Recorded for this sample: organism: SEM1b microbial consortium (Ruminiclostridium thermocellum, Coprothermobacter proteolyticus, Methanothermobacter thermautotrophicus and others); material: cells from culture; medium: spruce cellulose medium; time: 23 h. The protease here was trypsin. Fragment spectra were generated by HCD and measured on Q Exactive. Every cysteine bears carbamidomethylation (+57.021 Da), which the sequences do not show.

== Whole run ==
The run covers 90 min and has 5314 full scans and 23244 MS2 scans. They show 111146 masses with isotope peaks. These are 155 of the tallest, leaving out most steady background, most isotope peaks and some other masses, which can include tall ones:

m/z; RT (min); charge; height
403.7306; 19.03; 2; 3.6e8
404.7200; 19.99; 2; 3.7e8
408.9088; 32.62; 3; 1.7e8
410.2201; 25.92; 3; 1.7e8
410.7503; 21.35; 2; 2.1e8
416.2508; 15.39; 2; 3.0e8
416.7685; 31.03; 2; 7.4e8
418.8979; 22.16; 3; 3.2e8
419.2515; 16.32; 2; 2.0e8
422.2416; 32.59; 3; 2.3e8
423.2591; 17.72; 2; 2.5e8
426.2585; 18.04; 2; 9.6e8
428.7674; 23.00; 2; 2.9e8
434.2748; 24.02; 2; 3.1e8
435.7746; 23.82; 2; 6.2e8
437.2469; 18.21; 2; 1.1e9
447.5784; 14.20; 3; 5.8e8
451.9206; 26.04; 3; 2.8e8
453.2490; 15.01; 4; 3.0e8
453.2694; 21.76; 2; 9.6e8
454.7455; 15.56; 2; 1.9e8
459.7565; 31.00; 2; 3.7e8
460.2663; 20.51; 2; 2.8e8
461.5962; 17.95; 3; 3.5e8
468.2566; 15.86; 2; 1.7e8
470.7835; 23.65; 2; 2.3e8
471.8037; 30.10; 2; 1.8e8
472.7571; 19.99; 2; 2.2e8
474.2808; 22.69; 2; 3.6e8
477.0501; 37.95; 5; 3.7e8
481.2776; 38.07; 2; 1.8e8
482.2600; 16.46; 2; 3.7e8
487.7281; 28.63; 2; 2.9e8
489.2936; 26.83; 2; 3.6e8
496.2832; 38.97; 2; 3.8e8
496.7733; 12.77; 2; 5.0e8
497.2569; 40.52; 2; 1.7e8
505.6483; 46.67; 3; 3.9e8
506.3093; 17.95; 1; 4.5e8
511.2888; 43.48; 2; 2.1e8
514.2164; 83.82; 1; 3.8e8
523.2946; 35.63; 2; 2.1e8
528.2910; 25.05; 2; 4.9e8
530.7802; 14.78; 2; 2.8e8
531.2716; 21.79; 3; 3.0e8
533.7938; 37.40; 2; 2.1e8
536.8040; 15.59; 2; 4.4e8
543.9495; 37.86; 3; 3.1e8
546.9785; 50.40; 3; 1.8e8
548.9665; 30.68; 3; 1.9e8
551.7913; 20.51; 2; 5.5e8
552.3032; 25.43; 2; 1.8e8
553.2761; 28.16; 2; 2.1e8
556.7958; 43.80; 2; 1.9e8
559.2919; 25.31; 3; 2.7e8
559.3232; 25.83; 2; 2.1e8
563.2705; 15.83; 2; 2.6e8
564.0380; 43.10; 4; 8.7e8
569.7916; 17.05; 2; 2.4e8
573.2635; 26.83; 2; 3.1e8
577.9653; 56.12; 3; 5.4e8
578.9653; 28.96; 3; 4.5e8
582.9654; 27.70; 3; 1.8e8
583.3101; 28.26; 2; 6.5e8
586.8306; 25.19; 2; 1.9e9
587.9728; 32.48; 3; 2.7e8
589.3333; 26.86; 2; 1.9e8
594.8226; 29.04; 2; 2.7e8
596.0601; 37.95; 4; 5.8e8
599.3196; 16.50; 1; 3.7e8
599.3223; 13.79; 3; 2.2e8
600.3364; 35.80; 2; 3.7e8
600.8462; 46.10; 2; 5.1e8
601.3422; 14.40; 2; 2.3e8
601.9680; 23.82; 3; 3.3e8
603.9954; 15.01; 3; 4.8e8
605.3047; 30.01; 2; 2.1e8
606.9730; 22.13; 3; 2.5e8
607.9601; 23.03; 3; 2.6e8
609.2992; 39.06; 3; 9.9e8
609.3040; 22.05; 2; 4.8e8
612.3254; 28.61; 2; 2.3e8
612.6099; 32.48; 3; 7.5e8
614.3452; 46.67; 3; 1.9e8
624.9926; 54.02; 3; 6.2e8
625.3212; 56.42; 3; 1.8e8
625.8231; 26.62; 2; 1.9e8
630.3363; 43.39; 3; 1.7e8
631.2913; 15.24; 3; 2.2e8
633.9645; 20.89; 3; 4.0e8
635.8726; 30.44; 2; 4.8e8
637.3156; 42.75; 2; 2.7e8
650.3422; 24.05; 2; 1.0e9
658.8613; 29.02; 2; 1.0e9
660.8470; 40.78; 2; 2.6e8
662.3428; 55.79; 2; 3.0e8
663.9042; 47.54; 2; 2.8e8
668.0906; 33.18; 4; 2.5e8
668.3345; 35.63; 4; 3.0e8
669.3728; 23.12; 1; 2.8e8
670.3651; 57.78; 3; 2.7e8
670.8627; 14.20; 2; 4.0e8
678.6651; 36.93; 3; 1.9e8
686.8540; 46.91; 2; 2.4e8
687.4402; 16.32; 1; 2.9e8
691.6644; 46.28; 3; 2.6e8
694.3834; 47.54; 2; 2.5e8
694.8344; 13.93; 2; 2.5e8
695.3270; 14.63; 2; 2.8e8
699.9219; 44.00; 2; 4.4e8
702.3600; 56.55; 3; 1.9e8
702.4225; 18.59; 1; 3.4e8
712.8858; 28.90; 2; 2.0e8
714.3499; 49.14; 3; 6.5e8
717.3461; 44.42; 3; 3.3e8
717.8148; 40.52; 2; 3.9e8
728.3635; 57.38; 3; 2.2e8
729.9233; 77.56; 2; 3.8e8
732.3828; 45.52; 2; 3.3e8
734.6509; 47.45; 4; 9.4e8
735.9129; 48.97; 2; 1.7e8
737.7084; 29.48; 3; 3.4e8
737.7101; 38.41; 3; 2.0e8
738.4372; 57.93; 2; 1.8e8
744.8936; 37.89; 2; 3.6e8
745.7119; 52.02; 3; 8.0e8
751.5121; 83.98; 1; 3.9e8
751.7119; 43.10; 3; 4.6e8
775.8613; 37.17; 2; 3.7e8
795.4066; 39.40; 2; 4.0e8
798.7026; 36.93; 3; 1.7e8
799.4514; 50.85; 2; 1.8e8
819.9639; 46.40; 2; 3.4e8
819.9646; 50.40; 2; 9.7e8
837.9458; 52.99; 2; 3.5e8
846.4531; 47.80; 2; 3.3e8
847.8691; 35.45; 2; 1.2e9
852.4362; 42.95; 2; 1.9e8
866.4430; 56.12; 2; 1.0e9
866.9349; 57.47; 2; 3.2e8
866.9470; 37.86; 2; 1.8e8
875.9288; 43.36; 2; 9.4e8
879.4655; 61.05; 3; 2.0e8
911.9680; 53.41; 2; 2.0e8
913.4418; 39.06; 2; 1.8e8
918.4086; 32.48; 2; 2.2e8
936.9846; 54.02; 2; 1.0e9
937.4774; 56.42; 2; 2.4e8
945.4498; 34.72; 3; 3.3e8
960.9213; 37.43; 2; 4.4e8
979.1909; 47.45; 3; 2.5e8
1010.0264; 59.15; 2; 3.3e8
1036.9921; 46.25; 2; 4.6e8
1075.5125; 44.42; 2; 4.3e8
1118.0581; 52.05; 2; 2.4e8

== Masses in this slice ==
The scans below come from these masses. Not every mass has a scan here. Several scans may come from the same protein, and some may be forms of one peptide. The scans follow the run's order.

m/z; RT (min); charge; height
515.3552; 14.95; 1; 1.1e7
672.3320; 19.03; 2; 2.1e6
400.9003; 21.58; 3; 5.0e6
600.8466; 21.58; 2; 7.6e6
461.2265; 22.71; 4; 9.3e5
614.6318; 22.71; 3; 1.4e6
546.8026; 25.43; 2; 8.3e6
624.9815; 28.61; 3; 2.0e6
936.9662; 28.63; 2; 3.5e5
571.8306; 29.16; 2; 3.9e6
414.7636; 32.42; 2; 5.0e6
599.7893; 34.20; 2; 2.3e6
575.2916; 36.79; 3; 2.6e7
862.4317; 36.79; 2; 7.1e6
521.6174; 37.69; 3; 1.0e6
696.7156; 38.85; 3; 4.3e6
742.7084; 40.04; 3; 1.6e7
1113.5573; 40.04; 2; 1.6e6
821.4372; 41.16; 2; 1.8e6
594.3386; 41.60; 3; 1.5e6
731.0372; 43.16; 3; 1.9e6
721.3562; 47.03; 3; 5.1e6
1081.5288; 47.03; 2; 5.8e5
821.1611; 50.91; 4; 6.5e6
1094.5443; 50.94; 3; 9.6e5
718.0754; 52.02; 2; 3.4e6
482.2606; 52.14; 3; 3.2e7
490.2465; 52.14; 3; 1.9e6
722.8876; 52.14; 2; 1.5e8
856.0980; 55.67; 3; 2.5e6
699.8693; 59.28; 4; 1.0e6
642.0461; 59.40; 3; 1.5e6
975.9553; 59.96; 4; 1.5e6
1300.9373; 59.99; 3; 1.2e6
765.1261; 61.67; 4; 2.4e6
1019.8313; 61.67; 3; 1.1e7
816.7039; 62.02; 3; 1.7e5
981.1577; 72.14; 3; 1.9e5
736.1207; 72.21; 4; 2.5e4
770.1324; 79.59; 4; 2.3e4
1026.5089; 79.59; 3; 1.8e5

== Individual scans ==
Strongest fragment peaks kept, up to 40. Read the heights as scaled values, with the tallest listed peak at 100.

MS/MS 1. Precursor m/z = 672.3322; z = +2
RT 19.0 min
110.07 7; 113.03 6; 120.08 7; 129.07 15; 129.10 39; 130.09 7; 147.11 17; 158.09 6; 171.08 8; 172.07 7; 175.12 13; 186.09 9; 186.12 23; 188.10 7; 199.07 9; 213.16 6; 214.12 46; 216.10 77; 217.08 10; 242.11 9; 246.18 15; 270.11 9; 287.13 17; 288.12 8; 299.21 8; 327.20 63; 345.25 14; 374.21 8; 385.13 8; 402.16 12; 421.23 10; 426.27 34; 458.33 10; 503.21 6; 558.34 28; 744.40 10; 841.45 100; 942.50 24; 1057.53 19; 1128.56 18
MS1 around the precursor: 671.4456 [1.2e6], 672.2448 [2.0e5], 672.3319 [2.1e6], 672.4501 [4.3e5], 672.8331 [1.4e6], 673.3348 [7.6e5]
Peak annotations: 841.45 is y8; 216.10 is b2; 558.34 is y5; 942.50 is y9; 1057.53 is y10; 1128.56 is y11; 287.13 is b3; 175.12 is y1; 402.16 is b4; 421.23 is y8^2; 217.08 is internal DT; 744.40 is y7; 199.07 is b2-17; 186.09 is internal NA; 270.11 is b3-17; 374.21 is y3; 385.13 is b4-17; 288.12 is internal ADT; 188.10 is a2; 158.09 is y1-17; 503.21 is b5
Proposed peptides:
- TNADTPADAIQAR (0.99)

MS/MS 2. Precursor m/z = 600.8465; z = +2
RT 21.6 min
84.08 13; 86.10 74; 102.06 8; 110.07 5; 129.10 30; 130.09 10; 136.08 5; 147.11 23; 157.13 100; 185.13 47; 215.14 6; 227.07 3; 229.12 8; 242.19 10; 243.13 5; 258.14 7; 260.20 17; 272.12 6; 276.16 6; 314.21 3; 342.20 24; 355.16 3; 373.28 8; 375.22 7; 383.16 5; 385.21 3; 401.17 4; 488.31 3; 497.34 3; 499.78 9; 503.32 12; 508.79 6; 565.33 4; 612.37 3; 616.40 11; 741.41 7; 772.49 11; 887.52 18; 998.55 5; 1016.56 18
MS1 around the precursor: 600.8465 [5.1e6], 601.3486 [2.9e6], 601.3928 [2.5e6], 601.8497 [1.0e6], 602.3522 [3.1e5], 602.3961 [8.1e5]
Peak annotations: 157.13 is a2; 86.10 is imm. L/I; 185.13 is b2; 129.10 is y1-18; 147.11 is y1; 1016.56 is y9; 887.52 is y8; 84.08 is imm. K-17; 503.32 is y4; 772.49 is y7; 616.40 is y5; 130.09 is y1-17; 242.19 is internal IK; 499.78 is y9-18^2; 229.12 is internal VE; 102.06 is imm. E; 375.22 is y3; 258.14 is y2-18; 215.14 is internal LE-28; 508.79 is y9^2; 272.12 is internal DGV; 276.16 is y2; 243.13 is internal LE; 998.55 is y9-18; 401.17 is internal EDGV; 565.33 is y10^2; 385.21 is internal DGVI
Proposed peptides:
- ALEDGVIKVEK (0.99)

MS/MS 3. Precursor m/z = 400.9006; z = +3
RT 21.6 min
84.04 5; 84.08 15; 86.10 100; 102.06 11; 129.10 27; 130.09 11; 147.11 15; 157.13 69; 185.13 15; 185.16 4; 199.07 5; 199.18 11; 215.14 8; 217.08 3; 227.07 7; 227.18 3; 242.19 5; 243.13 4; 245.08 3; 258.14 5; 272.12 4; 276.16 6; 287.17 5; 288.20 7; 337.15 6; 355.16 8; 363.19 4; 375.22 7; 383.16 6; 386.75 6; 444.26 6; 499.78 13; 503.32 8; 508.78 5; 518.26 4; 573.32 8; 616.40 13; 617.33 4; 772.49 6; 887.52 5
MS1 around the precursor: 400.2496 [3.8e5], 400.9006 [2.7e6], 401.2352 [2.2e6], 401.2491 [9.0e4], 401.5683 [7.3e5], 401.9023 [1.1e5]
The same neutral mass as scan 2, in a different charge state and at about the same time. Shared peaks include that scan's y1, y2, y3, y4, y5, y7, y8 and y9^2.
Peak annotations: 86.10 is imm. L/I; 157.13 is a2; 129.10 is y1-18; 147.11 is y1; 84.08 is imm. K-17; 185.13 is b2; 616.40 is y5; 499.78 is y9-18^2; 130.09 is y1-17; 102.06 is imm. E; 503.32 is y4; 215.14 is internal LE-28; 375.22 is y3; 227.07 is internal ED-18; 386.75 is y7^2; 772.49 is y7; 444.26 is y8^2; 276.16 is y2; 258.14 is y2-18; 84.04 is imm. E-18; 508.78 is y9^2; 887.52 is y8; 242.19 is internal IK; 243.13 is internal LE; 272.12 is internal DGV; 245.08 is internal ED; 217.08 is internal ED-28
Proposed peptides:
- ALEDGVIKVEK (0.99)

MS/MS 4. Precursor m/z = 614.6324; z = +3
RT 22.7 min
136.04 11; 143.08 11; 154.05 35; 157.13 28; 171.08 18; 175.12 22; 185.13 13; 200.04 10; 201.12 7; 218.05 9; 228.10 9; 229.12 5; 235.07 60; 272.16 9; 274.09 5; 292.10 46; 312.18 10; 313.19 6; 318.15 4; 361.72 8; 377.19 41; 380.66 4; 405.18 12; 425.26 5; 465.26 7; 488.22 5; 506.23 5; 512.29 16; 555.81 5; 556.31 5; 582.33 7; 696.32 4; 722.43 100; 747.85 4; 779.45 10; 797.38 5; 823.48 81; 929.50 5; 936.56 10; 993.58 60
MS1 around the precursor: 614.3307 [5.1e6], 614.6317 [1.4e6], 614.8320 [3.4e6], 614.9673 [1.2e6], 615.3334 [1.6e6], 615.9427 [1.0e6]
Peak annotations: 157.13 is a2; 175.12 is y1; 185.13 is b2; 312.18 is y2; 380.66 is y6^2; 696.32 is y6-64
Proposed peptides:
- AIVTGLHEFNPM[+15.9949]M[+15.9949]GHR (0.90)

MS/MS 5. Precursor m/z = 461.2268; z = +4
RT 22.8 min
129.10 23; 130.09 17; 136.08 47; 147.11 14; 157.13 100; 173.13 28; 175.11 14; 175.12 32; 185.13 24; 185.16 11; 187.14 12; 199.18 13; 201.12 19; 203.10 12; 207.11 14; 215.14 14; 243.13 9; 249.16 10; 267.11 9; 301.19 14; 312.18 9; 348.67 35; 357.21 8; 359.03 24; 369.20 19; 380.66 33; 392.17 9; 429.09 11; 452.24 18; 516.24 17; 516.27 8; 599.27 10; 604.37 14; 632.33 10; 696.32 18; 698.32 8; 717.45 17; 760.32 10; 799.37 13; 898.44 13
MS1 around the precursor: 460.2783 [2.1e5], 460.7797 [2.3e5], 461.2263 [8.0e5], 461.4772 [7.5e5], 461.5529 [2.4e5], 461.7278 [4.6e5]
Same neutral mass as scan 4, at another charge and at about the same time. Shared peaks include that scan's b2, y1, y2 and y6^2.
Peak annotations: 157.13 is a2; 348.67 is y6-64^2; 380.66 is y6^2; 175.12 is y1; 185.13 is b2; 369.20 is y3; 696.32 is y6-64; 452.24 is y4-64; 516.24 is y4; 599.27 is y5-64; 760.32 is y6; 312.18 is y2
Proposed peptides:
- AIVTGLHEFNPM[+15.9949]M[+15.9949]GHR (0.90)

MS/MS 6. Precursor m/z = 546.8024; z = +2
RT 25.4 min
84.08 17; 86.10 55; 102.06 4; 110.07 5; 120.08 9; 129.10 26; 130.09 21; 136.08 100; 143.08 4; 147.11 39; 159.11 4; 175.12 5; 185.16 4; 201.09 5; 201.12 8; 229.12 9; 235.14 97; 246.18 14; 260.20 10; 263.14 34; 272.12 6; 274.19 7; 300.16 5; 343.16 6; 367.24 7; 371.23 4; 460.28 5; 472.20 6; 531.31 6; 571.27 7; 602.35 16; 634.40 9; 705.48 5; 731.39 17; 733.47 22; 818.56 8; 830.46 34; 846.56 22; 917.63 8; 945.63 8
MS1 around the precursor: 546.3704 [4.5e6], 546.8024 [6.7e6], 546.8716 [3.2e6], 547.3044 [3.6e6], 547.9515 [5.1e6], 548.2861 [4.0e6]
Peak annotations: 136.08 is imm. Y; 235.14 is a2; 86.10 is imm. L/I; 147.11 is y1; 263.14 is b2; 830.46 is y8; 129.10 is y1-18; 130.09 is y1-17; 731.39 is y7; 84.08 is imm. K-17; 602.35 is y6; 260.20 is y2; 229.12 is internal VE; 201.12 is internal VE-28; 272.12 is internal EAA; 343.16 is internal EAAA; 531.31 is y5; 460.28 is y4; 300.16 is internal VEA; 201.09 is internal EA; 143.08 is internal AA; 102.06 is imm. E; 371.23 is y3-18
Proposed peptides:
- YVVEAAAEIK (0.99)
Another precursor seems to contribute: IPRPAVVLVK [z=2] - 246.18 is y2; 634.40 is b6; 733.47 is b7; 846.56 is b8; 945.63 is b9

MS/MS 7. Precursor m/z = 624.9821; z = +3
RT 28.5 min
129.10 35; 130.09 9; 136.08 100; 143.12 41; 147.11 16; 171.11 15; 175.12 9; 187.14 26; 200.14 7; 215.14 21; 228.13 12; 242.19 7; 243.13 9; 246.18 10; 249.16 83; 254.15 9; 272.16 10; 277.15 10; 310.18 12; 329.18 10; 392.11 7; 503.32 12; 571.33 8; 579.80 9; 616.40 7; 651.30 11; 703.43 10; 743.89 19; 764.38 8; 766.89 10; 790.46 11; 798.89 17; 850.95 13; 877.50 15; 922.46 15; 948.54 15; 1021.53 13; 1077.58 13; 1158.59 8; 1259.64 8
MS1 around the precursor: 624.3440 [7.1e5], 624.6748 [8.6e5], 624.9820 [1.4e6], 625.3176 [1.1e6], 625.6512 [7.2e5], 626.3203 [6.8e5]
Peak annotations: 136.08 is imm. Y; 249.16 is a2; 129.10 is y1-18; 798.89 is y15^2; 147.11 is y1; 948.54 is y10; 877.50 is y9; 1077.58 is y11; 503.32 is y5; 790.46 is y8; 766.89 is y15-64^2; 703.43 is y7; 329.18 is internal KEA; 277.15 is b2; 246.18 is y2; 130.09 is y1-17; 392.11 is internal DEM[+15.9949]; 616.40 is y6
Proposed peptides:
- YIDEM[+15.9949]KEASSSLSGLVK (0.99)
Another precursor seems to contribute: GITINITHVEYETPKR [z=3] - 171.11 is b2; 175.12 is y1; 272.16 is b3; 922.46 is y7; 1021.53 is y8; 1158.59 is y9; 1259.64 is y10

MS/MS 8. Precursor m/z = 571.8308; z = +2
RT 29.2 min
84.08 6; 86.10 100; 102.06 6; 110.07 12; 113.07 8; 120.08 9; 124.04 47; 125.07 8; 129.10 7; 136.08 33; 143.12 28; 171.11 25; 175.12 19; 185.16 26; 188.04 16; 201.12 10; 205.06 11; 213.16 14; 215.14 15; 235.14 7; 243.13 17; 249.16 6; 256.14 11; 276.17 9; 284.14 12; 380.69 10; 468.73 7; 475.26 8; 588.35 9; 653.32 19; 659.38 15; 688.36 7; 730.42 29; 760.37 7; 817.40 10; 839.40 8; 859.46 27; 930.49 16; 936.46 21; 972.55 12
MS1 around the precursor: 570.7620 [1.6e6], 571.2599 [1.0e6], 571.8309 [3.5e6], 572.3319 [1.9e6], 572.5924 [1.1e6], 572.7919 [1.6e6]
Peak annotations: 86.10 is imm. L/I; 730.42 is y7; 143.12 is a2; 859.46 is y8; 185.16 is internal VI-28; 171.11 is b2; 175.12 is y1; 243.13 is internal IE; 659.38 is y6; 215.14 is internal IE-28; 213.16 is internal VI; 972.55 is y9; 588.35 is y5; 475.26 is y4; 102.06 is imm. E
Proposed peptides:
- AVIEAAINVSR (0.99)

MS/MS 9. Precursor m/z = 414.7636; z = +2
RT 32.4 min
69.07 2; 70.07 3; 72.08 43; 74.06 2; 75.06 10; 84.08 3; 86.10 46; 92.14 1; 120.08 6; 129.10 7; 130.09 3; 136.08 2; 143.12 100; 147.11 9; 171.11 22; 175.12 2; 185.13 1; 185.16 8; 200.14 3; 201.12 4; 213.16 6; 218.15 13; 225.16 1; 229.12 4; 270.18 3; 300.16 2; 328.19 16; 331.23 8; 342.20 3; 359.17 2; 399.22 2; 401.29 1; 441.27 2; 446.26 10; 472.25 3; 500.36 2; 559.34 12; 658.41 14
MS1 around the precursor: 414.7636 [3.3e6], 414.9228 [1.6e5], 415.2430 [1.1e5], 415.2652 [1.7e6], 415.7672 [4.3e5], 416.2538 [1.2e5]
Peak annotations: 86.10 is imm. L/I; 72.08 is imm. V; 218.15 is y2; 559.34 is y5; 147.11 is y1; 331.23 is y3; 185.16 is a2; 129.10 is y1-18; 213.16 is b2; 201.12 is y2-17; 229.12 is internal DL; 342.20 is internal DLI; 84.08 is imm. K-17; 130.09 is y1-17; 200.14 is y2-18; 270.18 is b3; 399.22 is internal GDLI; 185.13 is internal IA
Proposed peptides:
- LVGDLIAK (0.80)
- something unlisted (0.20)

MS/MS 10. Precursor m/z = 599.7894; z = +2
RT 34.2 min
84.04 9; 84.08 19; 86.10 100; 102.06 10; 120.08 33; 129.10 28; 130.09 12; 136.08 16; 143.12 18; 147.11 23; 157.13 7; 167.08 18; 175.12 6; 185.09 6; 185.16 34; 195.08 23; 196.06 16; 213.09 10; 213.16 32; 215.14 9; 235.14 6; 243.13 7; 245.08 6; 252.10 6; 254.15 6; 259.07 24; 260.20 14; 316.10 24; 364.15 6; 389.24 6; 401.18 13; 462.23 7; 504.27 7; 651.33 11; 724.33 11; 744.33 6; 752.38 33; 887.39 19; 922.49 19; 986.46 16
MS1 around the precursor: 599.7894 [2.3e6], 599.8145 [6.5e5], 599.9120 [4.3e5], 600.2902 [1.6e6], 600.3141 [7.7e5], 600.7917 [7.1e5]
Peak annotations: 86.10 is imm. L/I; 120.08 is imm. F; 752.38 is y6; 129.10 is y1-18; 259.07 is b2-18; 316.10 is b3-18; 147.11 is y1; 84.08 is imm. K-17; 922.49 is y8; 260.20 is y2; 130.09 is y1-17; 651.33 is y5; 213.09 is b2-64; 102.06 is a1; 84.04 is imm. E-18; 215.14 is internal IT; 504.27 is y4; 243.13 is internal EL; 245.08 is internal DE; 389.24 is y3; 364.15 is internal TFD
Proposed peptides:
- EM[+15.9949]GITFDELK (0.99)

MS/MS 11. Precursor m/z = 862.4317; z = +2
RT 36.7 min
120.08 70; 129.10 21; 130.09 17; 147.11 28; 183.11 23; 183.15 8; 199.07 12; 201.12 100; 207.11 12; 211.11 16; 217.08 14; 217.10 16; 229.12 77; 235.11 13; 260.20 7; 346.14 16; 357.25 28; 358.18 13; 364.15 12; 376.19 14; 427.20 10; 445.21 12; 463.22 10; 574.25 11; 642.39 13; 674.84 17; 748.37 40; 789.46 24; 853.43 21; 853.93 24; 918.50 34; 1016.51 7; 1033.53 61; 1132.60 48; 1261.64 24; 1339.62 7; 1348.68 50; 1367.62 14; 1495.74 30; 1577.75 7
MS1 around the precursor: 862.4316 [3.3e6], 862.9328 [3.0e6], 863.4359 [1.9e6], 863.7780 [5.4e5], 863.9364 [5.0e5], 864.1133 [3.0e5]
Peak annotations: 201.12 is a2; 229.12 is b2; 120.08 is imm. F; 1033.53 is y8; 1348.68 is y11; 1132.60 is y9; 748.37 is y12^2; 918.50 is y7; 1495.74 is y12; 357.25 is y3; 147.11 is y1; 789.46 is y6; 853.93 is prec-18^2 isotope; 1261.64 is y10; 853.43 is prec-18^2; 129.10 is y1-18; 674.84 is y11^2; 130.09 is y1-17; 346.14 is internal FSQ[+0.9840]-18; 217.10 is internal FS-18; 211.11 is b2-18; 1367.62 is b11; 376.19 is b3; 217.08 is internal SQ[+0.9840]; 642.39 is y5; 235.11 is internal FS; 358.18 is b3-18; 445.21 is b4-18; 199.07 is internal SQ[+0.9840]-18; 364.15 is internal FSQ[+0.9840]; 207.11 is internal FS-28; 574.25 is b5-18; 463.22 is b4; 1339.62 is a11; 1577.75 is b13; 260.20 is y2; 1016.51 is y8-17
Proposed peptides:
- EVFSQ[+0.9840]VDEFREPLK (0.99)

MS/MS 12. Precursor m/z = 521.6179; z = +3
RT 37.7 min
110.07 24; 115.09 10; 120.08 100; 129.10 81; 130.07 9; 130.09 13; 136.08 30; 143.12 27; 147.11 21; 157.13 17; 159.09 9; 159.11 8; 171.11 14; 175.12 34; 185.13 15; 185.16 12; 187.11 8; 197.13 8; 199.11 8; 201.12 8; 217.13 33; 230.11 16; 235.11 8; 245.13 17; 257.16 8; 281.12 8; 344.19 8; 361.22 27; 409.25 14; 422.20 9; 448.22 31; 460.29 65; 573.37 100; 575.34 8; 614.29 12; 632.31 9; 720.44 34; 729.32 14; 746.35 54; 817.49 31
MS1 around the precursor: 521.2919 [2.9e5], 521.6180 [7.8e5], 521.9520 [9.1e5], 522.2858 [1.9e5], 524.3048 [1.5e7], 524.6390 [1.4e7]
Peak annotations: 573.37 is y5; 120.08 is imm. F; 460.29 is y4; 746.35 is b7; 720.44 is y6; 175.12 is y1; 217.13 is internal PF-28; 817.49 is y7; 448.22 is b4; 361.22 is y3; 245.13 is internal PF; 729.32 is b7-17; 409.25 is y7^2; 614.29 is b6-18; 632.31 is b6; 422.20 is b8^2; 257.16 is y2-17; 187.11 is internal VS; 344.19 is y3-17; 159.11 is internal VS-28
Proposed peptides:
- KFGDPSNPFLVSVR (0.99)

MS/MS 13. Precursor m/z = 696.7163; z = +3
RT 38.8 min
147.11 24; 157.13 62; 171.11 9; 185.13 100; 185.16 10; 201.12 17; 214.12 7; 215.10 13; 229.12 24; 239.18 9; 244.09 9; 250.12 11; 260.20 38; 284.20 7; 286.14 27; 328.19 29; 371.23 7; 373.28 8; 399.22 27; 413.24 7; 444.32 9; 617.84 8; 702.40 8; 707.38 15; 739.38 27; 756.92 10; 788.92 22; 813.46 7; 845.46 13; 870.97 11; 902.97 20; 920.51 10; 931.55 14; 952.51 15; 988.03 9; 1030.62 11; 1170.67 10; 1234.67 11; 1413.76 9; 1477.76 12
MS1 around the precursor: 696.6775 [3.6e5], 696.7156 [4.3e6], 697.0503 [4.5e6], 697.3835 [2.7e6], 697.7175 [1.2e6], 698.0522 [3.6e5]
Peak annotations: 185.13 is b2; 157.13 is a2; 260.20 is y2; 328.19 is internal VDL; 286.14 is internal AVD; 739.38 is y13^2; 399.22 is b4; 229.12 is internal DL; 147.11 is y1; 788.92 is y14^2; 902.97 is y16^2; 201.12 is internal VT; 952.51 is y17^2; 707.38 is y13-64^2; 931.55 is y8; 215.10 is internal VD; 845.46 is y15^2; 1477.76 is y13; 1234.67 is y11; 870.97 is y16-64^2; 1030.62 is y9; 756.92 is y14-64^2; 920.51 is y17-64^2; 1170.67 is y11-64; 244.09 is internal NE; 171.11 is internal AV; 1413.76 is y13-64; 444.32 is y4; 988.03 is y18^2; 373.28 is y3; 617.84 is y11^2; 702.40 is y6; 371.23 is a4; 284.20 is b3; 813.46 is y15-64^2; 214.12 is internal VN
Proposed peptides:
- IAVDLVNEGM[+15.9949]VTKEEAILK (0.99)

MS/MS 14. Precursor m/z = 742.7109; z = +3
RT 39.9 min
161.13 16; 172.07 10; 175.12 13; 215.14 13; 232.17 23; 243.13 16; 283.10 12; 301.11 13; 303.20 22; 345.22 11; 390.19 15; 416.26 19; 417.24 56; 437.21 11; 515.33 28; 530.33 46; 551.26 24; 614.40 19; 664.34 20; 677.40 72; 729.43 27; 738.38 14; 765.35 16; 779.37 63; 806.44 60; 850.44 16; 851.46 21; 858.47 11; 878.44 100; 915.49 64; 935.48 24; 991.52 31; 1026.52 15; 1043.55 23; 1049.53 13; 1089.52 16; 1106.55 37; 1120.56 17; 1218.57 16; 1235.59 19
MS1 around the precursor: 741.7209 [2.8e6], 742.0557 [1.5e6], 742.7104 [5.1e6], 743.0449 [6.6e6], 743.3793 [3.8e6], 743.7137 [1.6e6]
Peak annotations: 915.49 is y9; 515.33 is y5; 729.43 is y7; 1043.55 is y10; 851.46 is b7; 416.26 is y4; 614.40 is y6; 738.38 is b6; 1049.53 is y19^2; 175.12 is y1; 858.47 is y8; 345.22 is y3
Proposed peptides:
- KLYGEFLM[+15.9949]NAQGEDVVAGIR (0.99)

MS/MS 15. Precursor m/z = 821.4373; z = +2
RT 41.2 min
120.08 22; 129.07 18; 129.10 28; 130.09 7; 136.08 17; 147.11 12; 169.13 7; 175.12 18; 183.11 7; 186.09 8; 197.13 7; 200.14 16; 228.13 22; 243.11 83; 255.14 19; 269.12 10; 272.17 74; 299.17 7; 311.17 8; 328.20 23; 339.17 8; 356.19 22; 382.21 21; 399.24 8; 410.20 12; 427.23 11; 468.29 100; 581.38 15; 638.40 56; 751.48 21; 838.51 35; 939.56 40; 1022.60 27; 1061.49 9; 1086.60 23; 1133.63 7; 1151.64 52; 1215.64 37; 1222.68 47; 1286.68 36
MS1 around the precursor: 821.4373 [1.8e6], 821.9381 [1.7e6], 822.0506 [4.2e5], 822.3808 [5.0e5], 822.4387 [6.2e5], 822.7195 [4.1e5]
Peak annotations: 468.29 is y4; 243.11 is b3; 272.17 is y2; 638.40 is y6; 1151.64 is y11-64; 1222.68 is y12-64; 939.56 is y9; 1215.64 is y11; 1286.68 is y12; 838.51 is y8; 1022.60 is y10-64; 1086.60 is y10; 328.20 is a4; 356.19 is b4; 228.13 is internal NL; 751.48 is y7; 255.14 is y2-17; 129.07 is b2; 175.12 is y1; 200.14 is internal NL-28; 581.38 is y5; 410.20 is b5-17; 427.23 is b5; 1061.49 is b11; 339.17 is b4-17; 399.24 is a5; 186.09 is internal AN; 299.17 is internal ANL; 169.13 is internal PV-28; 197.13 is internal PV
Proposed peptides:
- GANLAEM[+15.9949]TSLGLPVPR (0.99)

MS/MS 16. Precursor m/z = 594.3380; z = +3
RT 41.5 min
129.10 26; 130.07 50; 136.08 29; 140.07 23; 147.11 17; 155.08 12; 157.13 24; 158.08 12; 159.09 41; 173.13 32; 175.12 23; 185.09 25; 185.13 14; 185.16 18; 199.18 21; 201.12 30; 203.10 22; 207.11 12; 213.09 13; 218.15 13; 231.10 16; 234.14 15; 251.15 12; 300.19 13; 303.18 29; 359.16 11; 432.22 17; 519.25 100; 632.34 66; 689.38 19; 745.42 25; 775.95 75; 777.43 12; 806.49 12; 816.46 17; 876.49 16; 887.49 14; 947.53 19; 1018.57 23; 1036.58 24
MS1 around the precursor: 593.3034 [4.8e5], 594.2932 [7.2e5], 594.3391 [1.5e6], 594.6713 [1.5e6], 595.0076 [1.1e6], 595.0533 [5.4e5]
Peak annotations: 519.25 is y5; 775.95 is y15^2; 632.34 is y6; 173.13 is internal LS-28; 201.12 is internal LS; 303.18 is y3; 745.42 is y7; 157.13 is internal AL-28; 1036.58 is b10; 175.12 is y1; 1018.57 is b10-18; 203.10 is a2; 947.53 is b9-18; 816.46 is y8; 432.22 is y4; 231.10 is b2; 876.49 is b8-18; 887.49 is y9; 185.13 is internal AL; 213.09 is b2-18; 777.43 is b7-18
Proposed peptides:
- ETPTRPLVAALLSEGAR (0.99)

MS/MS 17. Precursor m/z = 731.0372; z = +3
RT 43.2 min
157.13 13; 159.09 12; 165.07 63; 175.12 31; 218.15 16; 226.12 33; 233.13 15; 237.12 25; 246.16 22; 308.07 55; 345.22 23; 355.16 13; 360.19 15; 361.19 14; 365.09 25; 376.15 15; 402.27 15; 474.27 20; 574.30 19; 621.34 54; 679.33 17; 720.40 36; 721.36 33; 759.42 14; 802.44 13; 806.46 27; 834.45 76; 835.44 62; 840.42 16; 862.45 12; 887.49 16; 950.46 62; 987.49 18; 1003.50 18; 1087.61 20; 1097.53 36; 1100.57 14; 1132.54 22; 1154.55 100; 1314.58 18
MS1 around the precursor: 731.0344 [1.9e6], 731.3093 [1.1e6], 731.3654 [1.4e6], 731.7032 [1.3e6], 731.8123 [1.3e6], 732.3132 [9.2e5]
Peak annotations: 834.45 is b7; 721.36 is b6; 806.46 is a7; 1132.54 is y10; 574.30 is b5; 1003.50 is y9; 679.33 is y12^2; 218.15 is y2; 402.27 is y4; 759.42 is y7; 361.19 is b6^2; 355.16 is internal PQE
Proposed peptides:
- PPLHEFLPQEDEDIEALAK (0.90)

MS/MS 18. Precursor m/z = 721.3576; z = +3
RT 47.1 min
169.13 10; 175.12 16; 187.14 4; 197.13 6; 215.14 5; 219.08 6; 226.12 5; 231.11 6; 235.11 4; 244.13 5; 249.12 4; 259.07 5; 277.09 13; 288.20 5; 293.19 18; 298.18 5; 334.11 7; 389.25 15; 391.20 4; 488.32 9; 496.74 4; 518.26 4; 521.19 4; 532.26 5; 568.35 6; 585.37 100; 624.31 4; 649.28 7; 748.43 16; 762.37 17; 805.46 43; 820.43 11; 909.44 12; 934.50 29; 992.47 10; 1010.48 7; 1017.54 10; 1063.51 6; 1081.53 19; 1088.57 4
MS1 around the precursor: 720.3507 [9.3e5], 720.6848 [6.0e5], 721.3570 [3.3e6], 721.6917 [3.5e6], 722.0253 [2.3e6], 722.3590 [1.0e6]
Peak annotations: 585.37 is y5; 805.46 is y7; 934.50 is y8; 1081.53 is b9; 293.19 is y5^2; 762.37 is b6; 175.12 is y1; 748.43 is y6; 389.25 is y3; 277.09 is internal M[+15.9949]E; 909.44 is b7; 169.13 is internal PV-28; 1017.54 is y9-64; 992.47 is b8-18; 488.32 is y4; 649.28 is b5; 1010.48 is b8; 334.11 is internal M[+15.9949]EG; 231.11 is internal FT-18; 197.13 is internal PV; 1063.51 is b9-18; 568.35 is y5-17; 219.08 is internal AM[+15.9949]; 215.14 is internal TI; 226.12 is b2-18; 244.13 is b2; 298.18 is internal PVT; 288.20 is y2; 532.26 is b9-18^2; 259.07 is internal M[+15.9949]E-18; 1088.57 is y10-64; 496.74 is b8-18^2; 187.14 is internal TI-28; 521.19 is internal DFEE; 249.12 is internal FT; 391.20 is b3
Proposed peptides:
- KDFEELFTAM[+15.9949]EGYPVTIR (0.99)

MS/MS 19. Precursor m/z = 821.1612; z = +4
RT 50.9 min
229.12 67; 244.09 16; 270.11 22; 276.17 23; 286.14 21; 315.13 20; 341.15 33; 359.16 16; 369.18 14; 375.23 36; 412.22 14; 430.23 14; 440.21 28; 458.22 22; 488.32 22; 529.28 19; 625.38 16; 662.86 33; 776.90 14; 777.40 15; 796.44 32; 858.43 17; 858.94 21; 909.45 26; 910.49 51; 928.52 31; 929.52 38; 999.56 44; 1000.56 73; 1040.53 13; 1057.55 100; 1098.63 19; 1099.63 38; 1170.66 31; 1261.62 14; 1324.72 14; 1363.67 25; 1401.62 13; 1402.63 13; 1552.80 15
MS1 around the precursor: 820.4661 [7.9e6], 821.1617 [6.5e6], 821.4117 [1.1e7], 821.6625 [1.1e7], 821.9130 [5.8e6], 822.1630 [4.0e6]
Peak annotations: 1057.55 is y9; 229.12 is b2; 910.49 is y8; 375.23 is y3; 662.86 is y12^2; 796.44 is y7; 440.21 is b5-18; 276.17 is y2; 488.32 is y4; 458.22 is b5; 858.94 is y17^2 isotope; 286.14 is b3; 529.28 is y9^2; 858.43 is y17^2; 359.16 is internal EGTA; 625.38 is y5; 1552.80 is y16; 777.40 is y16^2 isotope; 1324.72 is y12; 776.90 is y16^2; 369.18 is b4-18; 430.23 is a5; 1040.53 is y9-17
Proposed peptides:
- VEGTAVGFSFFSHSIYGGGGPGIFNGNHIVTR (0.90)

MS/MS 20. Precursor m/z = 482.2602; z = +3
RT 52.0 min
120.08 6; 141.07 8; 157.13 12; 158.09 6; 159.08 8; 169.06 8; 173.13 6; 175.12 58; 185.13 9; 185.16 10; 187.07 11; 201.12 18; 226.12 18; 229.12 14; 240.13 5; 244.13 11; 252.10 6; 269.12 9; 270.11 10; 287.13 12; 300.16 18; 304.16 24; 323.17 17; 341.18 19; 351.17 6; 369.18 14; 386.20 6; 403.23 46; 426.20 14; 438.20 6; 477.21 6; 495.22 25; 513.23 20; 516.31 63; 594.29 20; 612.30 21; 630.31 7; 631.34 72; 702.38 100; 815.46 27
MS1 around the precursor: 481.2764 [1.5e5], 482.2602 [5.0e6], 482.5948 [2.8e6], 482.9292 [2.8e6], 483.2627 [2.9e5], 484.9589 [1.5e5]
Peak annotations: 702.38 is y6; 631.34 is y5; 516.31 is y4; 175.12 is y1; 403.23 is y3; 815.46 is y7; 304.16 is y2; 612.30 is b7-18; 513.23 is b6-18; 226.12 is internal VGS-18; 201.12 is internal TV; 300.16 is internal IAD; 229.12 is internal DL; 426.20 is b5-18; 369.18 is b4-18; 157.13 is internal IA-28; 287.13 is y2-17; 187.07 is b2; 244.13 is internal VGS; 270.11 is b3-18; 185.13 is internal IA; 159.08 is a2; 169.06 is b2-18; 630.31 is b7; 173.13 is internal TV-28; 386.20 is y3-17; 158.09 is y1-17
Proposed peptides:
- EGTVGSVIADLVER (0.99)

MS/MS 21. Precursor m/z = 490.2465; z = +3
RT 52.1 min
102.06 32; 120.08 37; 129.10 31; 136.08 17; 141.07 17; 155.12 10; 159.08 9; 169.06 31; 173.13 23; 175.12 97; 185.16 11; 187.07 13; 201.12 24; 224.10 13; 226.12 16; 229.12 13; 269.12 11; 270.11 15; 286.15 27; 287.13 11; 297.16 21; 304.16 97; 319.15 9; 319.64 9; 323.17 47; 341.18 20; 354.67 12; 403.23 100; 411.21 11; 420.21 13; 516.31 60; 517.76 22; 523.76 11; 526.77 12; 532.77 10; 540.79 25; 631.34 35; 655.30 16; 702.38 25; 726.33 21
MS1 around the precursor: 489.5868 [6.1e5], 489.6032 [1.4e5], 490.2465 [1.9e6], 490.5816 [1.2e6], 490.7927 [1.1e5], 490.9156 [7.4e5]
Against scan 20, the neutral mass is about 23.96 Da heavier. The peaks in common include that scan's b2, y1, y2, y3 and y4. Shifted by that mass: scan 20's y5 to 655.30, y6 to 726.33.
Peak annotations: 403.23 is y3; 304.16 is y2; 175.12 is y1; 516.31 is y4; 102.06 is a1; 169.06 is b2-18; 286.15 is y2-18; 201.12 is internal TV; 173.13 is internal TV-28; 726.33 is y6; 655.30 is y5; 270.11 is b3-18; 420.21 is y7^2; 229.12 is internal VE; 187.07 is b2; 354.67 is y6-18^2; 287.13 is y2-17; 411.21 is y7-18^2; 532.77 is y10-18^2; 159.08 is a2; 319.15 is y5-18^2; 319.64 is y5-17^2
Proposed peptides:
- EGTVGSVIADLVER plus an aluminium ion in place of three protons (+23.958 Da), site not determined (0.90)

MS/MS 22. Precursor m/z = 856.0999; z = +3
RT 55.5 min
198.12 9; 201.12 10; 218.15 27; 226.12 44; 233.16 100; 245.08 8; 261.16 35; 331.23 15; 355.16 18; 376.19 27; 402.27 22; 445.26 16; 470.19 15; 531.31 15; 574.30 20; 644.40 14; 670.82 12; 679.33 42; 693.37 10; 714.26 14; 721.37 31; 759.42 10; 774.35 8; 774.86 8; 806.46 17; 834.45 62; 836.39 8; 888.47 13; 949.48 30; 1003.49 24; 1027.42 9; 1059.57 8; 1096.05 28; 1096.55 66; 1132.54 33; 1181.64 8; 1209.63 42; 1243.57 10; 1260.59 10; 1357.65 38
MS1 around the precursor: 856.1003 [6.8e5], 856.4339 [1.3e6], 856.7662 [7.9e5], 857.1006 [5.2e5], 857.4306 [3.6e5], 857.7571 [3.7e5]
Compared with scan 17, the neutral mass is about 375.19 Da heavier. Recurring here: scan 17's y2, y4, y7, y9, y10 and y12^2. Shifted by that mass: that scan's b5 to 949.48 (b8 here), b6 to 1096.55 (b9 here), b7 to 1209.63 (b10 here).
Peak annotations: 233.16 is a2; 1096.55 is b9; 226.12 is internal PQ; 1209.63 is b10; 679.33 is y12^2; 1357.65 is y12; 261.16 is b2; 1132.54 is y10; 721.37 is internal PPLHEF; 949.48 is b8; 1096.05 is y19^2; 376.19 is b3; 218.15 is y2; 1003.49 is y9; 402.27 is y4; 574.30 is internal PPLHE; 355.16 is internal PQE; 445.26 is internal PPLH; 331.23 is y3; 531.31 is y5; 470.19 is internal PQED; 714.26 is internal PQEDED; 644.40 is y6; 888.47 is y8; 670.82 is y12-17^2; 201.12 is y2-17; 1243.57 is y11-17; 759.42 is y7; 1260.59 is y11; 198.12 is internal PQ-28; 245.08 is internal ED; 1181.64 is a10
Proposed peptides:
- FLDPPLHEFLPQEDEDIEALAK (0.99)

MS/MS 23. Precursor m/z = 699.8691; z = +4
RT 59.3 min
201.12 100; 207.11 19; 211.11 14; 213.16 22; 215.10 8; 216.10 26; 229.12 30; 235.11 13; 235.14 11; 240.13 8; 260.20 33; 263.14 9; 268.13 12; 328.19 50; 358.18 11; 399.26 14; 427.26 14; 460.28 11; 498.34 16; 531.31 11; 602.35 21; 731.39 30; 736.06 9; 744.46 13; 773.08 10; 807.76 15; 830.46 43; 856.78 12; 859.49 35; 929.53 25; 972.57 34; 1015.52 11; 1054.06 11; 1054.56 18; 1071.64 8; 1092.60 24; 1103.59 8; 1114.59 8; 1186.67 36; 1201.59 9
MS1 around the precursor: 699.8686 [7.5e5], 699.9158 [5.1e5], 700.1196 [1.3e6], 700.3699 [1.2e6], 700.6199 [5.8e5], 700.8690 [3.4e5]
Against scan 6, this peptide measures about 1703.86 Da heavier. Recurring here: scan 6's y2, y4, y5, y6, y7 and y8.
Peak annotations: 201.12 is a2; 830.46 is y8; 260.20 is y2; 731.39 is y7; 229.12 is b2; 216.10 is internal SQ; 929.53 is y9; 1092.60 is y10; 602.35 is y6; 207.11 is internal FS-28; 1054.56 is y18^2 isotope; 807.76 is y21^3; 211.11 is b2-18; 235.11 is internal FS; 856.78 is y22^3; 531.31 is y5; 358.18 is b3-18; 460.28 is y4; 235.14 is internal YV-28; 1054.06 is y18^2; 736.06 is y19^3; 263.14 is internal YV; 1103.59 is y19^2; 215.10 is internal VD
Proposed peptides:
- EVFSQVDEFREPLKYVVEAAAEIK (0.99)
Another precursor seems to contribute: IVDVIDGINSLIK [z=2] - 213.16 is b2; 328.19 is b3; 427.26 is b4; 744.46 is y7; 859.49 is y8; 972.57 is y9; 1071.64 is y10; 1186.67 is y11

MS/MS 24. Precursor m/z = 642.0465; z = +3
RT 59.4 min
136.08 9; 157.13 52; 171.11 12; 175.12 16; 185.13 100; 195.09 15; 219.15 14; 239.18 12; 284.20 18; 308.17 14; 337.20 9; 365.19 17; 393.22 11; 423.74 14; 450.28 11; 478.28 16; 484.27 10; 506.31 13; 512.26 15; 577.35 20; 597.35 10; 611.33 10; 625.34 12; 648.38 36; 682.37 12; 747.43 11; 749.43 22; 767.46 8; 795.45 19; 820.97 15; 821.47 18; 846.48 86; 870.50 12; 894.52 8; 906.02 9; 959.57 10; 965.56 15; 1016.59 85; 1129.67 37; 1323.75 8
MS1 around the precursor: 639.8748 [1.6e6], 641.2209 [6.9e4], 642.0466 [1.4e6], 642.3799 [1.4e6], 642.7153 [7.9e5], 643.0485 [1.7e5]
Peak annotations: 185.13 is b2; 846.48 is y8; 1016.59 is y10; 157.13 is a2; 1129.67 is y11; 648.38 is y6; 749.43 is y7; 577.35 is y5; 795.45 is b8; 284.20 is b3; 821.47 is y16^2 isotope; 365.19 is internal GLGH; 175.12 is y1; 965.56 is b10; 820.97 is y16^2; 195.09 is internal GH; 308.17 is internal LGH; 423.74 is y8^2; 506.31 is y4; 870.50 is y17^2; 171.11 is internal AV; 393.22 is y3; 747.43 is y15^2; 959.57 is y9; 906.02 is y18^2; 1323.75 is y13; 767.46 is a8
Proposed peptides:
- IAVFGLGHIGLPTAALFAR (0.99)

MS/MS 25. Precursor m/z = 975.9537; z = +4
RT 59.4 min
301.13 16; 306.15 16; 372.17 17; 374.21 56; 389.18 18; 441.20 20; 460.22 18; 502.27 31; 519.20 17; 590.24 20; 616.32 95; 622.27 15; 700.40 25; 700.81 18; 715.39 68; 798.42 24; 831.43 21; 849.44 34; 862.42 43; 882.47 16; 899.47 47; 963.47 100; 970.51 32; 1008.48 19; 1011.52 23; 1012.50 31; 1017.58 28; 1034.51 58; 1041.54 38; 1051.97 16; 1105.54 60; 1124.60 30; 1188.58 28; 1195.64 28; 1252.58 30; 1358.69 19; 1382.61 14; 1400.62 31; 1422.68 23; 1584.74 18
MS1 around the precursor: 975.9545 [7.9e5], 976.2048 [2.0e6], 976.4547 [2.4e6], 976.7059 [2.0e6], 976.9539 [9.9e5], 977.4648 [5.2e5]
Peak annotations: 963.47 is y9; 616.32 is y6; 715.39 is y7; 1105.54 is y11; 1034.51 is y10; 374.21 is y4; 899.47 is y9-64; 862.42 is y8; 1041.54 is y11-64; 849.44 is b7; 970.51 is y10-64; 502.27 is y5; 1012.50 is b8; 1400.62 is b12; 798.42 is y8-64; 831.43 is b7-18; 441.20 is b4-18; 700.81 is b12^2; 1584.74 is b14; 372.17 is internal WNA; 306.15 is internal AYA; 301.13 is internal WN; 622.27 is b5; 1382.61 is b12-18
Proposed peptides:
- ELTDYKVYGTDDLAMWNAYAAAGLM[+31.9898]AATM[+15.9949]VNQGAAR (0.40)
- something unlisted (0.60)

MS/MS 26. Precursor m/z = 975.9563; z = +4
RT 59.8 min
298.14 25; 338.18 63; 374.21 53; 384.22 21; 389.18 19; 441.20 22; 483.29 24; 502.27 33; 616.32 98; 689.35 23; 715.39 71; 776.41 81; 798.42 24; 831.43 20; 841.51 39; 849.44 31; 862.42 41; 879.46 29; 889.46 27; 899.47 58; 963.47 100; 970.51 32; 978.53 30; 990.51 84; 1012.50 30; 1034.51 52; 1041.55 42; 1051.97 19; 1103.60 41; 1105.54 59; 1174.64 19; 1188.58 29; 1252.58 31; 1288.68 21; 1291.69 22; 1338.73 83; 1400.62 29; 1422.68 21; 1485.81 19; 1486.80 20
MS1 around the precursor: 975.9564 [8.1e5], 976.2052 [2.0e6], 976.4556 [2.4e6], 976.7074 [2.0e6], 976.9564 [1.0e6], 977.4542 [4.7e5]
Peak annotations: 963.47 is y9; 616.32 is y6; 715.39 is y7; 1105.54 is y11; 899.47 is y9-64; 374.21 is y4; 1034.51 is y10; 1041.55 is y11-64; 862.42 is y8; 502.27 is y5; 970.51 is y10-64; 849.44 is b7; 1012.50 is b8; 1400.62 is b12; 798.42 is y8-64; 441.20 is b4-18; 831.43 is b7-18
Proposed peptides:
- ELTDYKVYGTDDLAMWNAYAAAGLM[+31.9898]AATM[+15.9949]VNQGAAR (0.40)
- something unlisted (0.60)

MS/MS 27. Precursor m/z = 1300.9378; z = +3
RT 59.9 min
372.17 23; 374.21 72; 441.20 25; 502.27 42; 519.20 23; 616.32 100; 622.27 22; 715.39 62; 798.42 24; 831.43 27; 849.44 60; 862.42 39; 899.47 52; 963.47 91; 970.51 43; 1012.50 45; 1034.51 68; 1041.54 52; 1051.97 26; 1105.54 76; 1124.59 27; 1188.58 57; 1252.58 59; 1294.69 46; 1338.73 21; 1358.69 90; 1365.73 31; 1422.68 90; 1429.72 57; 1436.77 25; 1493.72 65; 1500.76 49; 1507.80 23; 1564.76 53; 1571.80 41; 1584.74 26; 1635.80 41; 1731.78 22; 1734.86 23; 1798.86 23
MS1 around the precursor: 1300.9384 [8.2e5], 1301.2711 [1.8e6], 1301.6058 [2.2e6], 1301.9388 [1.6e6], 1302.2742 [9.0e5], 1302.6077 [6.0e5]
Peak annotations: 616.32 is y6; 1422.68 is y14; 374.21 is y4; 1493.72 is y15; 715.39 is y7; 849.44 is b7; 1252.58 is y12; 1564.76 is y16; 1012.50 is b8; 502.27 is y5; 1635.80 is y17; 831.43 is b7-18; 1051.97 is b18^2; 1584.74 is b14; 441.20 is b4-18; 1798.86 is y18; 372.17 is internal WNA; 519.20 is internal AM[+15.9949]WN; 622.27 is b5; 1731.78 is b15
Proposed peptides:
- ELTDYKVYGTDDLAM[+15.9949]WNAYAAAGLMAATM[+31.9898]VNQGAAR (0.25)
- ELTDYKVYGTDDLAM[+15.9949]WNAYAAAGLM[+31.9898]AATMVNQGAAR (0.15)
- something unlisted (0.60)

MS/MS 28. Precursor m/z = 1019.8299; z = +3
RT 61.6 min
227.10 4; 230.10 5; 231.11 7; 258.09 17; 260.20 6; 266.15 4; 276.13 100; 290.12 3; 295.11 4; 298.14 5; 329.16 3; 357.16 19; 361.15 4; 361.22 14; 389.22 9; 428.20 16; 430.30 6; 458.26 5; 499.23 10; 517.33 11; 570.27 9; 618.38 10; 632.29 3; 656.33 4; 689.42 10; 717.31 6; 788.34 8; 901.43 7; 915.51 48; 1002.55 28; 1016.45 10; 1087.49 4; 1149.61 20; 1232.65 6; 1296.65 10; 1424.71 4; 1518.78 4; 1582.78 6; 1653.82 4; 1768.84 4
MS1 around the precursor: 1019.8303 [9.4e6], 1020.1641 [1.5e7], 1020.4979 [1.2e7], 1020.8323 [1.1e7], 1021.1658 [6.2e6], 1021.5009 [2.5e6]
Peak annotations: 276.13 is b3; 915.51 is y9; 1002.55 is y10; 1149.61 is y11; 357.16 is internal PCV; 258.09 is internal PC; 428.20 is internal PCVA; 361.22 is a4; 517.33 is y5; 689.42 is y7; 499.23 is internal PCVAA; 1296.65 is y12; 618.38 is y6; 570.27 is internal PCVAAA; 389.22 is b4; 430.30 is y4; 260.20 is y2; 1232.65 is y12-64; 1582.78 is y15; 458.26 is y9^2; 230.10 is internal PC-28; 298.14 is internal PEA; 1768.84 is y17; 227.10 is internal PE; 1518.78 is y15-64; 361.15 is internal AAAM[+15.9949]; 1424.71 is y13; 295.11 is internal M[+15.9949]F; 1653.82 is y16; 290.12 is internal AAM[+15.9949]
Proposed peptides:
- GFAIPCVAAAM[+15.9949]ALDAGTQM[+15.9949]FSPEATSGLIK (0.99)

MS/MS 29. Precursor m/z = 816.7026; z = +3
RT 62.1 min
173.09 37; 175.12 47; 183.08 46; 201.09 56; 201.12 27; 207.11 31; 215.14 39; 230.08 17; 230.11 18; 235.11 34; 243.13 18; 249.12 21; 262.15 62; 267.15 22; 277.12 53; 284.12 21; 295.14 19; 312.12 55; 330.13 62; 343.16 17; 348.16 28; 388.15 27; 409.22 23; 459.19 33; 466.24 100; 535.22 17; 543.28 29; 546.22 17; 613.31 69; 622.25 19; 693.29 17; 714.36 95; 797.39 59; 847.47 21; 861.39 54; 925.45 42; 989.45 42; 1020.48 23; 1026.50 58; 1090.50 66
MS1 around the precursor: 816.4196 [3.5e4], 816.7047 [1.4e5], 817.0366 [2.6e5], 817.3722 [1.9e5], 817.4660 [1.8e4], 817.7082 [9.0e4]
Peak annotations: 466.24 is y4; 714.36 is y6; 613.31 is y5; 1090.50 is y9; 262.15 is y2; 330.13 is b3; 797.39 is y7-64; 1026.50 is y9-64; 201.09 is b2; 312.12 is b3-18; 861.39 is y7; 277.12 is internal EF; 175.12 is y1; 183.08 is b2-18; 989.45 is y8; 925.45 is y8-64; 215.14 is internal LT; 173.09 is a2; 235.11 is internal FS; 459.19 is b4-18; 207.11 is internal FS-28; 348.16 is internal AEF; 388.15 is internal GTND; 409.22 is y3; 267.15 is internal FF-28; 249.12 is internal TF; 295.14 is internal FF; 230.11 is internal TQ; 230.08 is internal ND; 693.29 is b6-18; 343.16 is internal NDL
Proposed peptides:
- EAEFFSFGTNDLTQM[+15.9949]TFGFSR (0.99)

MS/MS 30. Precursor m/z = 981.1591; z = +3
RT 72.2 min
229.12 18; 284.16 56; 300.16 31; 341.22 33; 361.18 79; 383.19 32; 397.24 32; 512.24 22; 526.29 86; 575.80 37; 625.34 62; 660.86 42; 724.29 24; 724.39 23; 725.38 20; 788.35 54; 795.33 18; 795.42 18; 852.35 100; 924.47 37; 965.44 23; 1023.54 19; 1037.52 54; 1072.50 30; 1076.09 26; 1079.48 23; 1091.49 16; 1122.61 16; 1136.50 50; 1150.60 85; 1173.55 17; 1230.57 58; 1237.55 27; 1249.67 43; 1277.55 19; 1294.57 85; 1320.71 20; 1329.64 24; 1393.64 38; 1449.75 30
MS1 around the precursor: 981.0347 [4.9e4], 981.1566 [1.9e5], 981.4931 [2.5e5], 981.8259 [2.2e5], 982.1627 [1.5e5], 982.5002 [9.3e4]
Peak annotations: 852.35 is y8; 526.29 is b5; 1150.60 is b11; 1294.57 is y13; 361.18 is y3; 1230.57 is y13-64; 284.16 is b3; 1037.52 is b10; 788.35 is y8-64; 1136.50 is y11; 1249.67 is b12; 1393.64 is y14; 397.24 is b4; 383.19 is internal PGLD; 300.16 is internal VAE; 1449.75 is b14; 1072.50 is y11-64; 1237.55 is y12; 724.29 is y6; 1329.64 is y26^2; 1079.48 is y10; 965.44 is y9; 512.24 is internal PGLDE; 1320.71 is b13; 1277.55 is y13-17; 795.33 is y7; 229.12 is internal LD; 1173.55 is y12-64; 1122.61 is a11
Proposed peptides:
- SPVLEPGLDELVAEVVGTGNLGATM[+15.9949]DGER (0.98)

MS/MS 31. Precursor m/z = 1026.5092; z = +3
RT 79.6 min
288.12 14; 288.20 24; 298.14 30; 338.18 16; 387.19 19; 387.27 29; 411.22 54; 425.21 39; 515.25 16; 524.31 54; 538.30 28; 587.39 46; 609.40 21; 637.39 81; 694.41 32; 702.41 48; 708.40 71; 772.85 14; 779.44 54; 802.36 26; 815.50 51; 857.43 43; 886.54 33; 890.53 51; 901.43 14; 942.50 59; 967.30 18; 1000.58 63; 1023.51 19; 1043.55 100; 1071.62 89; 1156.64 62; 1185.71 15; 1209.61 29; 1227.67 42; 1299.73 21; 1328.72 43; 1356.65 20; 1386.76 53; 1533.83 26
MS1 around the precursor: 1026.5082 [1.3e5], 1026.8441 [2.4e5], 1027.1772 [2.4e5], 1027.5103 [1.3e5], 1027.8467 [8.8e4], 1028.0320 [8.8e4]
Peak annotations: 1071.62 is y10; 1000.58 is y9; 1386.76 is y13; 815.50 is y7; 702.41 is y6; 587.39 is y5; 886.54 is y8; 387.27 is y3; 1533.83 is y14; 802.36 is b8; 288.20 is y2; 1299.73 is y12; 387.19 is b4; 1023.51 is y19-17^2; 515.25 is b5; 901.43 is b9; 288.12 is internal SAE
Proposed peptides:
- VSAEQSEAVNQTDNAFSDIANAIDSIVLR (0.99)

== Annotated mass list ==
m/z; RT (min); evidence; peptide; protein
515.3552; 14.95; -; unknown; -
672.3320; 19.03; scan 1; TNADTPADAIQAR; Pyruvate, phosphate dikinase (A3DF11)
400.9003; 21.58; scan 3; ALEDGVIKVEK; mcrB
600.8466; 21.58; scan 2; ALEDGVIKVEK; mcrB
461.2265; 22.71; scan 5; AIVTGLHEFNPM[+15.9949]M[+15.9949]GHR; Pyruvate, phosphate dikinase (A3DF11)
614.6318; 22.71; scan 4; AIVTGLHEFNPM[+15.9949]M[+15.9949]GHR; Pyruvate, phosphate dikinase (A3DF11)
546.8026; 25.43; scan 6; YVVEAAAEIK; mcrB
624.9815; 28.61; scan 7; YIDEM[+15.9949]KEASSSLSGLVK; Methyl-accepting chemotaxis sensory transducer (A3DIT3)
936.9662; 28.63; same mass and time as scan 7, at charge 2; YIDEM[+15.9949]KEASSSLSGLVK; Methyl-accepting chemotaxis sensory transducer (A3DIT3)
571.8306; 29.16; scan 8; AVIEAAINVSR; Pyruvate, phosphate dikinase (A3DF11)
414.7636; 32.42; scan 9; LVGDLIAK (uncertain); -
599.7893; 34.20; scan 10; EM[+15.9949]GITFDELK; Pyruvate, phosphate dikinase (A3DF11)
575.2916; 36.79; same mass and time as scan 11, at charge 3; EVFSQ[+0.9840]VDEFREPLK; mcrB
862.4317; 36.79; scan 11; EVFSQ[+0.9840]VDEFREPLK; mcrB
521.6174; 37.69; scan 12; KFGDPSNPFLVSVR; Pyruvate, phosphate dikinase (A3DF11)
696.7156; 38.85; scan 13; IAVDLVNEGM[+15.9949]VTKEEAILK; Pyruvate, phosphate dikinase (A3DF11)
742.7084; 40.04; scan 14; KLYGEFLM[+15.9949]NAQGEDVVAGIR; Pyruvate, phosphate dikinase (A3DF11)
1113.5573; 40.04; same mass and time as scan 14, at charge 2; KLYGEFLM[+15.9949]NAQGEDVVAGIR; Pyruvate, phosphate dikinase (A3DF11)
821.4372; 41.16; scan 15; GANLAEM[+15.9949]TSLGLPVPR; Pyruvate, phosphate dikinase (A3DF11)
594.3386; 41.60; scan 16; ETPTRPLVAALLSEGAR; UDP-N-acetyl-D-mannosamine dehydrogenase (O26924)
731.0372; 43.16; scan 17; PPLHEFLPQEDEDIEALAK; Pyruvate, phosphate dikinase (A3DF11)
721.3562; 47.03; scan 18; KDFEELFTAM[+15.9949]EGYPVTIR; Pyruvate, phosphate dikinase (A3DF11)
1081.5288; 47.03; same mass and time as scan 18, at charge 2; KDFEELFTAM[+15.9949]EGYPVTIR; Pyruvate, phosphate dikinase (A3DF11)
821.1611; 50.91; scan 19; VEGTAVGFSFFSHSIYGGGGPGIFNGNHIVTR; mcrB
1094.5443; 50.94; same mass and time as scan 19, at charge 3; VEGTAVGFSFFSHSIYGGGGPGIFNGNHIVTR; mcrB
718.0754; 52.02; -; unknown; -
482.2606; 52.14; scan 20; EGTVGSVIADLVER; mcrB
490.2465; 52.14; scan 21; EGTVGSVIADLVER + an aluminium ion in place of three protons (+23.958 Da) (site open); mcrB
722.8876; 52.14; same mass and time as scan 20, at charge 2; EGTVGSVIADLVER; mcrB
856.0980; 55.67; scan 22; FLDPPLHEFLPQEDEDIEALAK; Pyruvate, phosphate dikinase (A3DF11)
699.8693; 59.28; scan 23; EVFSQVDEFREPLKYVVEAAAEIK; mcrB
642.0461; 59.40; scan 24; IAVFGLGHIGLPTAALFAR; UDP-N-acetyl-D-mannosamine dehydrogenase (O26924)
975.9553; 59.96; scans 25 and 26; ELTDYKVYGTDDLAMWNAYAAAGLM[+31.9898]AATM[+15.9949]VNQGAAR (only a guess); mcrB, if the peptide is right
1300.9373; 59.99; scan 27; ELTDYKVYGTDDLAM[+15.9949]WNAYAAAGLMAATM[+31.9898]VNQGAAR (only a guess); mcrB, if the peptide is right
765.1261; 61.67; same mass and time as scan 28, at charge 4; GFAIPCVAAAM[+15.9949]ALDAGTQM[+15.9949]FSPEATSGLIK; mcrB
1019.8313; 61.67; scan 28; GFAIPCVAAAM[+15.9949]ALDAGTQM[+15.9949]FSPEATSGLIK; mcrB
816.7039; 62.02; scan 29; EAEFFSFGTNDLTQM[+15.9949]TFGFSR; Pyruvate, phosphate dikinase (A3DF11)
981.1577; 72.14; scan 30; SPVLEPGLDELVAEVVGTGNLGATM[+15.9949]DGER; UDP-N-acetyl-D-mannosamine dehydrogenase (O26924)
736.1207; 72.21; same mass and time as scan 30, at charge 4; SPVLEPGLDELVAEVVGTGNLGATM[+15.9949]DGER; UDP-N-acetyl-D-mannosamine dehydrogenase (O26924)
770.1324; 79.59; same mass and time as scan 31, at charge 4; VSAEQSEAVNQTDNAFSDIANAIDSIVLR; Methyl-accepting chemotaxis sensory transducer (A3DIT3)
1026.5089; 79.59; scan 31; VSAEQSEAVNQTDNAFSDIANAIDSIVLR; Methyl-accepting chemotaxis sensory transducer (A3DIT3)

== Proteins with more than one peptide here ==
- Scans 1, 4, 5, 8, 10, 12, 13, 14, 15, 17, 18, 22 and 29: 12 peptides of Pyruvate, phosphate dikinase (Cthe_1308, A3DF11, Acetivibrio thermocellus). These scans cover residues 23-38, 79-92, 266-285, 348-366, 539-551, 601-666, 684-694 and 759-779 of its 883 residues.
- Scans 2, 3, 6, 11, 19, 20, 21, 23 and 28: 7 peptides of Methyl-coenzyme M reductase I subunit beta (mcrB, O27236, Methanothermobacter thermautotrophicus). These scans cover residues 262-286, 352-383 and 387-440 of its 443 residues. Scans 25, 26 and 27 may belong here too.
- Scans 7 and 31: 2 peptides of Methyl-accepting chemotaxis sensory transducer (Cthe_2663, A3DIT3, Acetivibrio thermocellus). These scans cover residues 313-341 and 390-406 of its 418 residues.
- Scans 16, 24 and 30: 3 peptides of UDP-N-acetyl-D-mannosamine dehydrogenase (MTH_836, O26924, Methanothermobacter thermautotrophicus). These scans cover residues 6-24, 47-75 and 336-352 of its 431 residues.